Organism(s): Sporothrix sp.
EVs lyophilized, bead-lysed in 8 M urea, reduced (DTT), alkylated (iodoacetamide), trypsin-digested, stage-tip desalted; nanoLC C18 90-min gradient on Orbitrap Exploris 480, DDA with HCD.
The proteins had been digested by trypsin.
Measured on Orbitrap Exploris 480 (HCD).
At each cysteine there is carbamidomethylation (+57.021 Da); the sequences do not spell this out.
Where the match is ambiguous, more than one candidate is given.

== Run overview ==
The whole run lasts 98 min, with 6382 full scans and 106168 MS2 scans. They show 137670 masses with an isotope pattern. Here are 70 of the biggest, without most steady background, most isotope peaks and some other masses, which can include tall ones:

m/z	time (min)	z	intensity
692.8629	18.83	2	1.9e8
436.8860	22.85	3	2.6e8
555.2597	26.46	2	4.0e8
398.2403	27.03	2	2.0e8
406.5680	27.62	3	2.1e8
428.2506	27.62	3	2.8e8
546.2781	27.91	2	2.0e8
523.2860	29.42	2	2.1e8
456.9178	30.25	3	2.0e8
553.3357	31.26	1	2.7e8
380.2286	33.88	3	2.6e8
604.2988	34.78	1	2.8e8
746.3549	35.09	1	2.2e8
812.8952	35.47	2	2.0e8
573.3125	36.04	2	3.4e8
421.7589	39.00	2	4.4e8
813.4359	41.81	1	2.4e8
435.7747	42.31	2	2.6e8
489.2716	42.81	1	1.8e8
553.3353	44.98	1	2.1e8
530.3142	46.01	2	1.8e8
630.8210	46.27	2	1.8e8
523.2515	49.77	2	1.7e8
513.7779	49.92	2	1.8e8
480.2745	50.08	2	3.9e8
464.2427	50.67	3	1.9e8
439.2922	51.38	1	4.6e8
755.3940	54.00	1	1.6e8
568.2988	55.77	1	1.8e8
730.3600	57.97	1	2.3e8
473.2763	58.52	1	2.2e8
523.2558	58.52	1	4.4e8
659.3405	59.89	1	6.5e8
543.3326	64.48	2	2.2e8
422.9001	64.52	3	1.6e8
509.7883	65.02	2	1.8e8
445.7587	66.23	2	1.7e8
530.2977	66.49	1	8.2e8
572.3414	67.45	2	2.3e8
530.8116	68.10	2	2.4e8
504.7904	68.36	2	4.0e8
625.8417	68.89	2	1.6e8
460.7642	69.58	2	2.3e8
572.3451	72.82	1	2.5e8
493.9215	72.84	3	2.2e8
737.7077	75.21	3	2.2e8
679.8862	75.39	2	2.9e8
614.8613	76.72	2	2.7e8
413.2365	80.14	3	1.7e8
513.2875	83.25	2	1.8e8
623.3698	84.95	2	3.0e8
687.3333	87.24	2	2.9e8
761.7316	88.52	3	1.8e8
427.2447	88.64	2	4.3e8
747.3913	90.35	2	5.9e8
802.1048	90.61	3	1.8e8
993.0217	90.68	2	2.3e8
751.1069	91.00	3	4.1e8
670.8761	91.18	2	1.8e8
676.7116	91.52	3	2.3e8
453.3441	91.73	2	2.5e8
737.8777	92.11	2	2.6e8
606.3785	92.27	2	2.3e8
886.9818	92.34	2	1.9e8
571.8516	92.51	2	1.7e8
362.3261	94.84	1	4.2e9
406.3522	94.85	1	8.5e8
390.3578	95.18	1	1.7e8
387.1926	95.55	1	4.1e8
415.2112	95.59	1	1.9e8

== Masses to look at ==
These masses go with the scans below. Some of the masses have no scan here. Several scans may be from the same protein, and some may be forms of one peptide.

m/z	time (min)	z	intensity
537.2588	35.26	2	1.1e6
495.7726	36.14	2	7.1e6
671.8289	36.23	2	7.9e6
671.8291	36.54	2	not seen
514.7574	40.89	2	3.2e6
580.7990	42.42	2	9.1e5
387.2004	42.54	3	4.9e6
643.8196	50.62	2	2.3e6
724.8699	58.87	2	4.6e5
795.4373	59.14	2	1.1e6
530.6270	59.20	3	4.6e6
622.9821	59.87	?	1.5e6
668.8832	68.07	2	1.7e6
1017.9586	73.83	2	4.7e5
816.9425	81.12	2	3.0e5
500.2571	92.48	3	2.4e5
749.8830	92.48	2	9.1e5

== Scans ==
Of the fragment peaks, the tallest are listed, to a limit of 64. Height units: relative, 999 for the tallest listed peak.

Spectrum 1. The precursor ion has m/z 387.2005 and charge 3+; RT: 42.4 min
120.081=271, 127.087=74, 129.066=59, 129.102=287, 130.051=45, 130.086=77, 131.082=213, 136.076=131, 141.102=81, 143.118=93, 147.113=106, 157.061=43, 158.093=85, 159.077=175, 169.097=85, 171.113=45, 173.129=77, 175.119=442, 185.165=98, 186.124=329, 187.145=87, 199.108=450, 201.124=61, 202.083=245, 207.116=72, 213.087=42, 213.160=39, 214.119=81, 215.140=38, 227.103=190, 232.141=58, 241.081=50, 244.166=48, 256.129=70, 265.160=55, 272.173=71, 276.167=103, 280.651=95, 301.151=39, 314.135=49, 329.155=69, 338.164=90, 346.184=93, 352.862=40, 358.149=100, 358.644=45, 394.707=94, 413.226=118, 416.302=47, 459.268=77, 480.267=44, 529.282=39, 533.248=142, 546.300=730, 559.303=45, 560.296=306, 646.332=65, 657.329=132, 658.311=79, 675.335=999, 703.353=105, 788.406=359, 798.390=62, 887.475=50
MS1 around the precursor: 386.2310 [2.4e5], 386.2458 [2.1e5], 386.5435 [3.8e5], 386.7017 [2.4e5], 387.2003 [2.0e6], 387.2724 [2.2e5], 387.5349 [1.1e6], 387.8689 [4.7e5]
Sequence: ASNVLDFHTR, confident, 99%
Source protein: Osmotic growth protein (OSM2, A0ABP0APL0, Sporothrix eucalyptigena)
Interpreted peaks: 175.12 -> y1, 276.17 -> y2, 413.23 -> y3, 207.12 -> y3++, 560.30 -> y4, 280.65 -> y4++, 338.16 -> y5++, 788.41 -> y6, 394.71 -> y6++, 887.48 -> y7, 159.08 -> b2, 158.09 -> y1-NH3, 329.16 -> y5-H2O++, 131.08 -> a2, 301.15 -> internal-SNV, 120.08 -> F immonium

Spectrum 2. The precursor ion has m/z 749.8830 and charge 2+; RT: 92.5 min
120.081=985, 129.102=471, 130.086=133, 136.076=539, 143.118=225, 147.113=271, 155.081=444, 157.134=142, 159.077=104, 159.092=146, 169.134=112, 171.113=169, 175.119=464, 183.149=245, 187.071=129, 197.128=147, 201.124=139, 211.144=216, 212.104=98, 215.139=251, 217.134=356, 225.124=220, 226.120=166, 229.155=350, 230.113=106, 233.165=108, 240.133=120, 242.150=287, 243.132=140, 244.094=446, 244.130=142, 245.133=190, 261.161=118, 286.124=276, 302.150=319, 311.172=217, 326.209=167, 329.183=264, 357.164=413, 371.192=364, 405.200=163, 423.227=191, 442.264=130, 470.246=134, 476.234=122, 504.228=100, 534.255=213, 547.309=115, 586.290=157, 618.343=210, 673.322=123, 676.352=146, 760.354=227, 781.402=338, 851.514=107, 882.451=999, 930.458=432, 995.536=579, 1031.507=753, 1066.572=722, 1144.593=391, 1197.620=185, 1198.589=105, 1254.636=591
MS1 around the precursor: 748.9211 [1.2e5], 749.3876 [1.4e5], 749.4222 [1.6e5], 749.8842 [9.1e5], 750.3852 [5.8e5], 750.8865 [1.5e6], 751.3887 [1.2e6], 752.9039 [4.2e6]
Sequence: FPGMAITYALMQR, confident, 99%
Source protein: Osmotic growth protein (OSM2, A0ABP0APL0, Sporothrix eucalyptigena)
Interpreted peaks: 175.12 -> y1, 547.31 -> y4, 618.34 -> y5, 781.40 -> y6, 882.45 -> y7, 995.54 -> y8, 1066.57 -> y9, 1197.62 -> y10, 1254.64 -> y11, 676.35 -> y12++, 245.13 -> b2, 302.15 -> b3, 504.23 -> b5, 217.13 -> a2, 476.23 -> a5, 286.12 -> internal-PGM, 470.25 -> internal-PGMAI, 120.08 -> F immonium, 136.08 -> Y immonium

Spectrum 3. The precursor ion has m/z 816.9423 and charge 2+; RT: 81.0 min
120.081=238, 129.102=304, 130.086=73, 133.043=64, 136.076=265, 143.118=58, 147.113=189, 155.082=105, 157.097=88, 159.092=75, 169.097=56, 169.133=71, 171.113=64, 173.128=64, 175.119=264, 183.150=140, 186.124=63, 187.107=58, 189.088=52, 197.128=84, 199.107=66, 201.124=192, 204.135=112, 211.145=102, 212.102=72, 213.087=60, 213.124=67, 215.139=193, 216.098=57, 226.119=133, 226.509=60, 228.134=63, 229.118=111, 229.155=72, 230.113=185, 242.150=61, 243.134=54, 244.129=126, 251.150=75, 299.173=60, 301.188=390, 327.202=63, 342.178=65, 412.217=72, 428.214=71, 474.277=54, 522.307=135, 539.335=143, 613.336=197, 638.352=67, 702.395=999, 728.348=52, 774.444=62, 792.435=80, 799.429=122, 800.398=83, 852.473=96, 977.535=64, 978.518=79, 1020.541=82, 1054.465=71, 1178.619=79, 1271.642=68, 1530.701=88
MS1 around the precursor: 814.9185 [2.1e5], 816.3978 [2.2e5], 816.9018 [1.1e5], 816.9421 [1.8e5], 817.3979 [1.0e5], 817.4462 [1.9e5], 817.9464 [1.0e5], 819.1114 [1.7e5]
Sequence: (carb)-LGQISLHIDPSQPGK, fairly confident, 85%
Source protein: Osmotic growth protein (OSM2, A0ABP0APL0, Sporothrix eucalyptigena)
Interpreted peaks: 147.11 -> y1, 204.14 -> y2, 301.19 -> y3, 613.34 -> y6, 1178.62 -> y11, 157.10 -> b1, 342.18 -> b3, 792.44 -> b7, 1020.54 -> b9, 130.09 -> y1-NH3, 187.11 -> y2-NH3, 412.22 -> y4-NH3, 638.35 -> b6-NH3, 129.10 -> a1, 186.12 -> a2, 299.17 -> internal-GQI

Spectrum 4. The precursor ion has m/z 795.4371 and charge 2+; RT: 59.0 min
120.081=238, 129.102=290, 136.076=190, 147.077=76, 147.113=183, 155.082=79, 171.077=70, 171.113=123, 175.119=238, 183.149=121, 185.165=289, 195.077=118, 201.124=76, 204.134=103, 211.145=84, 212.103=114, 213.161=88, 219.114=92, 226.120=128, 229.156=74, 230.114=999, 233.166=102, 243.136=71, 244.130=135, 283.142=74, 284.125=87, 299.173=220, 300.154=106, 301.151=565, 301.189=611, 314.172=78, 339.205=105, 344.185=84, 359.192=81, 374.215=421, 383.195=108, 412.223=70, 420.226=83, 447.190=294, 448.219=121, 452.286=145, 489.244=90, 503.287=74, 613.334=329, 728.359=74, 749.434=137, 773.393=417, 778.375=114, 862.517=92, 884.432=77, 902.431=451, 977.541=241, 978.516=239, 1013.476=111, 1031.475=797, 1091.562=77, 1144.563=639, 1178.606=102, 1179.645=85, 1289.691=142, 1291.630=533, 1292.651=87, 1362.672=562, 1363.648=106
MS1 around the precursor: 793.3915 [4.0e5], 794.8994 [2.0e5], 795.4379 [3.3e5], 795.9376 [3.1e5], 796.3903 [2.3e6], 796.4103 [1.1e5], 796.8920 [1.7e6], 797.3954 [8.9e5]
Against scan 3, this peptide measures about 43.01 Da lighter. The peaks in common include scan 3's y1, y2, y3, y6 and y11. Shifted by that mass: that scan's b3 to 299.17, b7 to 749.43, b9 to 977.54.
Sequence: LGQISLHIDPSQPGK, confident, 99%
Source protein: Osmotic growth protein (OSM2, A0ABP0APL0, Sporothrix eucalyptigena)
Interpreted peaks: 147.11 -> y1, 204.13 -> y2, 301.19 -> y3, 613.33 -> y6, 728.36 -> y7, 978.52 -> y9, 1178.61 -> y11, 171.11 -> b2, 299.17 -> b3, 749.43 -> b7, 862.52 -> b8, 977.54 -> b9, 1289.69 -> b12, 129.10 -> y1-H2O, 412.22 -> y4-NH3, 283.14 -> internal-QPG
Probably co-isolated: TQAFLEEGNLDGAAR, 2+, precursor 796.39. Ions: 175.12 -> y1, 230.11 -> b2, 301.15 -> b3, 374.22 -> y4, 448.22 -> b4, 489.24 -> y5, 773.39 -> y8, 902.43 -> y9, 1031.48 -> y10, 1144.56 -> y11, 1291.63 -> y12, 1362.67 -> y13

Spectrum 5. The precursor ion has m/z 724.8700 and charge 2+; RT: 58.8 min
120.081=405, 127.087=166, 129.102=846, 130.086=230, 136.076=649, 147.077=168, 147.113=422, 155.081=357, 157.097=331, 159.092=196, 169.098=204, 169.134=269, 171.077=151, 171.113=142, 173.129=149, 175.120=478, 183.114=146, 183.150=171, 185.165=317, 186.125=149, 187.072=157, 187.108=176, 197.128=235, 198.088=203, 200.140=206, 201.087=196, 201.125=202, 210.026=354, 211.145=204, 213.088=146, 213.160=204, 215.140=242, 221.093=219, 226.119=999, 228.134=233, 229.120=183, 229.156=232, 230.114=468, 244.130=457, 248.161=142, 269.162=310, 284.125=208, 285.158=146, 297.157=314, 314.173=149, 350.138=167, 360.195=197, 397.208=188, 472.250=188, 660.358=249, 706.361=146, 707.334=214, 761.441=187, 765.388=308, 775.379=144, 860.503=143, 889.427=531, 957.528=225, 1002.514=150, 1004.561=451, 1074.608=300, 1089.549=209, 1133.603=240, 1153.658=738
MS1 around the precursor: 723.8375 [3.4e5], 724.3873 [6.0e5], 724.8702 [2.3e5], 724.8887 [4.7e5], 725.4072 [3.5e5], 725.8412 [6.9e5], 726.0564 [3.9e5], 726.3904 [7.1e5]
Sequence: IVM(ox)SIGGN(deam)GIDLDK, confident, 98%
Source protein: Osmotic growth protein (OSM2, A0ABP0APL0, Sporothrix eucalyptigena)
Interpreted peaks: 147.11 -> y1, 660.36 -> y6, 775.38 -> y7, 889.43 -> y9, 1002.51 -> y10, 1089.55 -> y11, 213.16 -> b2, 360.20 -> b3, 129.10 -> y1-H2O, 130.09 -> y1-NH3, 244.13 -> y2-H2O, 185.17 -> a2

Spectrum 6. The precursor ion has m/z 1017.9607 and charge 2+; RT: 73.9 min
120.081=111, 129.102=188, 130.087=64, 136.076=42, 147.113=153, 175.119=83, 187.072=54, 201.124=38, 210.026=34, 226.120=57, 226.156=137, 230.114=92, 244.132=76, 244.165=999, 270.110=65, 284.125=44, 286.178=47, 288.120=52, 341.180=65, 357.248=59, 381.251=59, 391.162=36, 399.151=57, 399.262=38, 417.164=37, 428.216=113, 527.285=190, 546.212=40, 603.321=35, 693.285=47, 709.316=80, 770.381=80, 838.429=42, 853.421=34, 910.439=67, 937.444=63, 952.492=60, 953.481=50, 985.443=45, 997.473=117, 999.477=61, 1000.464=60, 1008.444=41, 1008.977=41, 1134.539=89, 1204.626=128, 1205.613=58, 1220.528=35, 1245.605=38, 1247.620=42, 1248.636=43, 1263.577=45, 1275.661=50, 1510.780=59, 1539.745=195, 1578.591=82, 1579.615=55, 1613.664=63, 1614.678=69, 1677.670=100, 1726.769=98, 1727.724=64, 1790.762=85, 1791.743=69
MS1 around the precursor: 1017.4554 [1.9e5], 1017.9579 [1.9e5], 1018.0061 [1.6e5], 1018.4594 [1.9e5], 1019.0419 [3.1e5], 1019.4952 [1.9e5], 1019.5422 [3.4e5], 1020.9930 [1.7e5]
Sequence: DATEEFEM(ox)LHDDEVIPK selected as M+1, confident, 99%
Source protein: Osmotic growth protein (OSM2, A0ABP0APL0, Sporothrix eucalyptigena)
Interpreted peaks: 147.11 -> y1, 244.17 -> y2, 357.25 -> y3, 952.49 -> y8, 187.07 -> b2, 288.12 -> b3, 417.16 -> b4, 546.21 -> b5, 693.29 -> b6, 1578.59 -> b13, 1677.67 -> b14, 1790.76 -> b15, 129.10 -> y1-H2O, 130.09 -> y1-NH3, 226.16 -> y2-H2O, 270.11 -> b3-H2O, 399.15 -> b4-H2O, 1613.66 -> b14-CH4SO, 1008.44 -> parent-H2O++, 120.08 -> F immonium, 1614.68 -> b14-CH4SO isotope

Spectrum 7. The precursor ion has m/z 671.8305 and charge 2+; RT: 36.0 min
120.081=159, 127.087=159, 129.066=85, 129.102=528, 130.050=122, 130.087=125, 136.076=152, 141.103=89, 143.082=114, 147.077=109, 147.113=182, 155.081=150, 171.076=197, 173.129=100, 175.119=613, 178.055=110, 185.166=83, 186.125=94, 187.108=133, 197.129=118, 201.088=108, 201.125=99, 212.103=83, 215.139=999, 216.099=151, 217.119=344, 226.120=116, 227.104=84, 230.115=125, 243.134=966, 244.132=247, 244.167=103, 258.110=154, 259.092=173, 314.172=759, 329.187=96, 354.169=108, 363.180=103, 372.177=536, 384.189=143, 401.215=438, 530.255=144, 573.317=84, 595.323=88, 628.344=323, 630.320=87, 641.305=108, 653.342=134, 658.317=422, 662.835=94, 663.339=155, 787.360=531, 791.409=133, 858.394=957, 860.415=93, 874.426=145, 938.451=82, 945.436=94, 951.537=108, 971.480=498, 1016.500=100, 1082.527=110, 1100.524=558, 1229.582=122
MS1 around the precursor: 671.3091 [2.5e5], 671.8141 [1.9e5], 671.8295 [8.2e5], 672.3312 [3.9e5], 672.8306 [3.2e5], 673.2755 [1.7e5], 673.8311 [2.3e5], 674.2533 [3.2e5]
Sequence: LEELAEQEPER, confident, 99%
Source protein: Osmotic growth protein (OSM2, A0ABP0APL0, Sporothrix eucalyptigena)
Interpreted peaks: 175.12 -> y1, 401.22 -> y3, 530.26 -> y4, 658.32 -> y5, 787.36 -> y6, 858.39 -> y7, 971.48 -> y8, 1100.52 -> y9, 243.13 -> b2, 372.18 -> b3, 384.19 -> y3-NH3, 354.17 -> b3-H2O, 215.14 -> a2, 201.09 -> internal-AE, 227.10 -> internal-EP, 230.12 -> internal-EQ-CO, 258.11 -> internal-EQ, 259.09 -> internal-EE, 314.17 -> internal-ELA

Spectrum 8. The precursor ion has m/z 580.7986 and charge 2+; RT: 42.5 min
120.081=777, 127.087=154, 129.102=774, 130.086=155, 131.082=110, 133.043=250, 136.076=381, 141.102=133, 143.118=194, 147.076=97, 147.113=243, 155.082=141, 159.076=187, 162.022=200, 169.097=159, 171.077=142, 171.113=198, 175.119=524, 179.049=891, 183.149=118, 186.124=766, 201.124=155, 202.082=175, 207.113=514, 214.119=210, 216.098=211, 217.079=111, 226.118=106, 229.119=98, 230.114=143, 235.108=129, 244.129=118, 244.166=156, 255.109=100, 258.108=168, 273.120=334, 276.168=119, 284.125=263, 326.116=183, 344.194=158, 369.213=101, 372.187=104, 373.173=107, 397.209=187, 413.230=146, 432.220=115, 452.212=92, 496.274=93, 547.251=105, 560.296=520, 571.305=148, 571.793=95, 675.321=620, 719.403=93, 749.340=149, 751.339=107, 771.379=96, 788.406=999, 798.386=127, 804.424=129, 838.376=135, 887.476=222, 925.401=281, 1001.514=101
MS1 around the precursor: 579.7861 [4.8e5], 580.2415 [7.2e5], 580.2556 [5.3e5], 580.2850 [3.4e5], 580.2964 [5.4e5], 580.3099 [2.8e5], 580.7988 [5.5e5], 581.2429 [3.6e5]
Sequence: ASNVLDFHTR selected as M+1, confident, 99%
Source protein: Osmotic growth protein (OSM2, A0ABP0APL0, Sporothrix eucalyptigena)
Interpreted peaks: 175.12 -> y1, 276.17 -> y2, 413.23 -> y3, 560.30 -> y4, 675.32 -> y5, 788.41 -> y6, 887.48 -> y7, 1001.51 -> y8, 159.08 -> b2, 273.12 -> b3, 372.19 -> b4, 771.38 -> y6-NH3, 255.11 -> b3-H2O, 131.08 -> a2, 344.19 -> a4, 120.08 -> F immonium

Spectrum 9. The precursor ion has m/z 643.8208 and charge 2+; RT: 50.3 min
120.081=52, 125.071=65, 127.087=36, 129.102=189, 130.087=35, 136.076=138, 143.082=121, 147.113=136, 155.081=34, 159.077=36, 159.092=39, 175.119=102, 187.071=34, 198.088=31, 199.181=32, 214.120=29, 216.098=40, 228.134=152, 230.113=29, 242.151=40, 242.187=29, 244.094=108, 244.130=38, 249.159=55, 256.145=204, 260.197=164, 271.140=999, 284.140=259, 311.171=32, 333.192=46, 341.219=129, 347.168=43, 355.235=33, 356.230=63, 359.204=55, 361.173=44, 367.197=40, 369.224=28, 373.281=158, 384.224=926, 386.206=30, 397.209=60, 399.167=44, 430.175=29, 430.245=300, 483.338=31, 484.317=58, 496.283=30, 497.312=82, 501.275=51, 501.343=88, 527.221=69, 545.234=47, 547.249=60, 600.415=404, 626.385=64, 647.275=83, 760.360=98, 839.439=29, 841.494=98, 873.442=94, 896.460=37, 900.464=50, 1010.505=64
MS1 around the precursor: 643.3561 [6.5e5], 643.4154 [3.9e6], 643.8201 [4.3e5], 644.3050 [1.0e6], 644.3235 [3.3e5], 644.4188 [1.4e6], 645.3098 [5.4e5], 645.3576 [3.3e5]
Sequence: GEGGLLLNADGDR, fairly confident, 90%
Source protein: Osmotic growth protein (OSM2, A0ABP0APL0, Sporothrix eucalyptigena)
Interpreted peaks: 175.12 -> y1, 347.17 -> y3, 647.28 -> y6, 760.36 -> y7, 873.44 -> y8, 187.07 -> b2, 244.09 -> b3, 159.08 -> a2, 216.10 -> a3

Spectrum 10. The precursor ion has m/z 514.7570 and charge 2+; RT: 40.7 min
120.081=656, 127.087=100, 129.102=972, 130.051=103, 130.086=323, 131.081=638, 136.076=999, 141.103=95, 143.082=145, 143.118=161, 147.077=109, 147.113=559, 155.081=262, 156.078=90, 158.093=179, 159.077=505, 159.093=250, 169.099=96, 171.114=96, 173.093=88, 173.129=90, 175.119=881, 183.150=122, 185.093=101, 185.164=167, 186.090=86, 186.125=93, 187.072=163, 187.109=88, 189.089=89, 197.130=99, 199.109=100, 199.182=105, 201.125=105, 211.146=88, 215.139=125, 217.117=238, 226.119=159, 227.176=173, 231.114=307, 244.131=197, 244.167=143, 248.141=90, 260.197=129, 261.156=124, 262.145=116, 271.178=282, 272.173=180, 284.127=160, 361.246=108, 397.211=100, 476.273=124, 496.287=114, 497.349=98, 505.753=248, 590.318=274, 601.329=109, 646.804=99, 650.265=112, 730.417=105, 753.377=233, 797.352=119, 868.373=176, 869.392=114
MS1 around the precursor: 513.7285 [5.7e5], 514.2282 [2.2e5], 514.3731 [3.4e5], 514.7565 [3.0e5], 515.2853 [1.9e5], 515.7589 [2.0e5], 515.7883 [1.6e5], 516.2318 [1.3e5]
Sequence: QFYNDTLK, confident, 99%
Source protein: Osmotic growth protein (OSM2, A0ABP0APL0, Sporothrix eucalyptigena)
Interpreted peaks: 147.11 -> y1, 260.20 -> y2, 361.25 -> y3, 476.27 -> y4, 590.32 -> y5, 753.38 -> y6, 129.10 -> y1-H2O, 130.09 -> y1-NH3, 650.27 -> b5-H2O, 248.14 -> a2, 505.75 -> parent-H2O++, 120.08 -> F immonium, 136.08 -> Y immonium

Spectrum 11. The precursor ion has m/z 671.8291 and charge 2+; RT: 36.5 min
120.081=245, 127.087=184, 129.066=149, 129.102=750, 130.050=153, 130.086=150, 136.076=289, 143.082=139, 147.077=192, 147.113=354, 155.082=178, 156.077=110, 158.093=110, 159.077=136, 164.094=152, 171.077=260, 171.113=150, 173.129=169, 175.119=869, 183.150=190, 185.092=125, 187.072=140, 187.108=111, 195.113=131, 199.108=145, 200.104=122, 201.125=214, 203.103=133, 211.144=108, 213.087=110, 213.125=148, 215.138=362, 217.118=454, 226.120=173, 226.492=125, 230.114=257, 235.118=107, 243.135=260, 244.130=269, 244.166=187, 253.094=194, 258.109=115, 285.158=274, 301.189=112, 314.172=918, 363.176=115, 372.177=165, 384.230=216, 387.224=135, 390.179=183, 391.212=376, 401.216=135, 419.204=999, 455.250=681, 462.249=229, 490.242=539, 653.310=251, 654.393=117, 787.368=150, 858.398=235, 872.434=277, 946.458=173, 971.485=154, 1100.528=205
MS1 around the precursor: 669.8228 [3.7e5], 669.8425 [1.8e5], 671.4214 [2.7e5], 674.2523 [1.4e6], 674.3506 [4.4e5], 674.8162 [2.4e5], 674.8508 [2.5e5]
Same precursor as scan 7. Shared peaks include that scan's b2, b3, y1, y3, y6, y7, y8 and y9.
Sequence: LEELAEQEPER, confident, 99%
Source protein: Osmotic growth protein (OSM2, A0ABP0APL0, Sporothrix eucalyptigena)
Interpreted peaks: 175.12 -> y1, 401.22 -> y3, 787.37 -> y6, 858.40 -> y7, 971.49 -> y8, 1100.53 -> y9, 243.14 -> b2, 372.18 -> b3, 158.09 -> y1-NH3, 215.14 -> a2

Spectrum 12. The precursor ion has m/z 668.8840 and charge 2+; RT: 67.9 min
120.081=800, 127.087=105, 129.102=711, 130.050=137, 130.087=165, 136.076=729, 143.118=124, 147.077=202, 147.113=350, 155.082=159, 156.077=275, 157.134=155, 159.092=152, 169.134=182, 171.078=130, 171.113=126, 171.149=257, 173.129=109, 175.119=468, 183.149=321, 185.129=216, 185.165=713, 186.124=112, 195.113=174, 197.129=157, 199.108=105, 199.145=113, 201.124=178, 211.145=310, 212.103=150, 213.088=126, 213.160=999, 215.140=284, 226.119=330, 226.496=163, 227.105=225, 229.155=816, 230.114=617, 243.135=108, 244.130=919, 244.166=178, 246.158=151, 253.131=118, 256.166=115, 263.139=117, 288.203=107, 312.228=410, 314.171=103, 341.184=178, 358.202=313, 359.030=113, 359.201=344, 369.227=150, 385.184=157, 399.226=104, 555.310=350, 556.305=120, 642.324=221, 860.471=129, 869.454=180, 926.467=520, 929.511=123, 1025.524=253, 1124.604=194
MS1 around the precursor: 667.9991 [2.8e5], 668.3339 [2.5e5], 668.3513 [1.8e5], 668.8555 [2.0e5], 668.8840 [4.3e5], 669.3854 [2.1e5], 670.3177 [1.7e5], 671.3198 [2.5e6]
Sequence: VIVVGGGLSGLSAAH, confident, 99%
Source protein: Osmotic growth protein (OSM2, A0ABP0APL0, Sporothrix eucalyptigena)
Interpreted peaks: 156.08 -> y1, 385.18 -> y4, 642.32 -> y7, 869.45 -> y10, 926.47 -> y11, 1025.52 -> y12, 1124.60 -> y13, 213.16 -> b2, 312.23 -> b3, 185.17 -> a2, 212.10 -> internal-SAA-H2O, 230.11 -> internal-SAA, 256.17 -> internal-VVG

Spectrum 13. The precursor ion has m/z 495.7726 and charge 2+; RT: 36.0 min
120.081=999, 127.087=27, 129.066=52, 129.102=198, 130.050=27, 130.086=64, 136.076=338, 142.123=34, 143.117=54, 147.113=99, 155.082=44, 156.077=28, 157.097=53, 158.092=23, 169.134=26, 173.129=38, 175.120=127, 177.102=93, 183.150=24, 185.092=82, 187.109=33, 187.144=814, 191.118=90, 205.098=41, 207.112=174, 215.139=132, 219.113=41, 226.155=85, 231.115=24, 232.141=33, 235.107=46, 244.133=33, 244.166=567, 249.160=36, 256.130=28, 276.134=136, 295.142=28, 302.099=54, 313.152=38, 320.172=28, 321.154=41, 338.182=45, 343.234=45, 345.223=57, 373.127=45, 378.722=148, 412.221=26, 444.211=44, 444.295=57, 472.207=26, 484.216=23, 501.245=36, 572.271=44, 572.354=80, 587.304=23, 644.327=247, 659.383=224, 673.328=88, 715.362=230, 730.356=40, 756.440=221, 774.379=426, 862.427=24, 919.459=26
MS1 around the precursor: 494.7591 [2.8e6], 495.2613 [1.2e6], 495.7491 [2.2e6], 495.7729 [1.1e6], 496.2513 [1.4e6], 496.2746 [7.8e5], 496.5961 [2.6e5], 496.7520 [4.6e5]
Sequence: YAPSQVIGR, confident, 99%
Source protein: Osmotic growth protein (OSM2, A0ABP0APL0, Sporothrix eucalyptigena)
Interpreted peaks: 175.12 -> y1, 232.14 -> y2, 345.22 -> y3, 444.30 -> y4, 572.35 -> y5, 659.38 -> y6, 756.44 -> y7, 378.72 -> y7++, 235.11 -> b2, 158.09 -> y1-NH3, 207.11 -> a2, 256.13 -> internal-APS, 295.14 -> internal-PSQ-H2O, 313.15 -> internal-PSQ, 412.22 -> internal-PSQV, 136.08 -> Y immonium
Probably co-isolated: AGFAGEDVPK, 2+, precursor 495.75. Ions: 129.07 -> b2, 147.11 -> y1, 244.17 -> y2, 276.13 -> b3, 343.23 -> y3, 587.30 -> y5, 644.33 -> y6, 715.36 -> y7, 919.46 -> y9

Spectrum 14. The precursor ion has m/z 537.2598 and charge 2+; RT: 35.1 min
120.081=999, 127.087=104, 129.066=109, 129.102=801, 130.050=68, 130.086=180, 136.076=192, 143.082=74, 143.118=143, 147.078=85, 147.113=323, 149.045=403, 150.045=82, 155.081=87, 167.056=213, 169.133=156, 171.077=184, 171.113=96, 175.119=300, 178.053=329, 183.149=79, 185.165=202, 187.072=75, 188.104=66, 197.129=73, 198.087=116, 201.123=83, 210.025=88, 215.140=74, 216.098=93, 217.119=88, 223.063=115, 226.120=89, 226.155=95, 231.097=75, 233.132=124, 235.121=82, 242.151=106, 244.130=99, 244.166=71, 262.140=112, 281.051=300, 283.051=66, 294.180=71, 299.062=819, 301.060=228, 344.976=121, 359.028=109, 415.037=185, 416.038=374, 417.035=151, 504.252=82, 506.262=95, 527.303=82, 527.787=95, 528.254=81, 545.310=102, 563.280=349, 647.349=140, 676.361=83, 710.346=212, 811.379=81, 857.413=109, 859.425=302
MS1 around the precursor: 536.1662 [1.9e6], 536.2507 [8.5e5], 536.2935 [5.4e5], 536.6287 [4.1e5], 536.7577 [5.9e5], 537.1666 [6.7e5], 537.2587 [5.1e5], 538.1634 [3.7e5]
Sequence: QSFFGGNSTK selected as M+1, confident, 99%
Source protein: Osmotic growth protein (OSM2, A0ABP0APL0, Sporothrix eucalyptigena)
Interpreted peaks: 147.11 -> y1, 506.26 -> y5, 563.28 -> y6, 710.35 -> y7, 857.41 -> y8, 216.10 -> b2, 129.10 -> y1-H2O, 130.09 -> y1-NH3, 198.09 -> b2-H2O, 188.10 -> a2, 120.08 -> F immonium

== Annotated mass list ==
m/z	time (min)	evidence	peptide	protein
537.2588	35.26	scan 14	QSFFGGNSTK selected as M+1	OSM2
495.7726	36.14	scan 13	YAPSQVIGR	OSM2
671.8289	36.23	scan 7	LEELAEQEPER	OSM2
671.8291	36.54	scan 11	LEELAEQEPER	OSM2
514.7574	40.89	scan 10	QFYNDTLK	OSM2
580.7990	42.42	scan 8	ASNVLDFHTR selected as M+1	OSM2
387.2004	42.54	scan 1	ASNVLDFHTR	OSM2
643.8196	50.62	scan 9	GEGGLLLNADGDR	OSM2
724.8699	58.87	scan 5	IVM(ox)SIGGN(deam)GIDLDK	OSM2
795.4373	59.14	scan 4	LGQISLHIDPSQPGK	OSM2
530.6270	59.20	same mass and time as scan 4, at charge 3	LGQISLHIDPSQPGK	OSM2
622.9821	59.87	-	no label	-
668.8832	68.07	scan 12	VIVVGGGLSGLSAAH	OSM2
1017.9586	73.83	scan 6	DATEEFEM(ox)LHDDEVIPK selected as M+1	OSM2
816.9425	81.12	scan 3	(carb)-LGQISLHIDPSQPGK	OSM2
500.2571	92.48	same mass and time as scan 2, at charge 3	FPGMAITYALMQR	OSM2
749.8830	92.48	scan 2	FPGMAITYALMQR	OSM2

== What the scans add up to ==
- Scans 1, 2, 3, 4, 5, 6, 7, 8, 9, 10, 11, 12, 13 and 14: 11 peptides of Osmotic growth protein (OSM2, A0ABP0APL0, Sporothrix eucalyptigena). These scans cover residues 5-19, 34-43, 67-74, 129-152, 231-244, 272-284, 318-327, 480-494 and 602-627 of its 637 residues.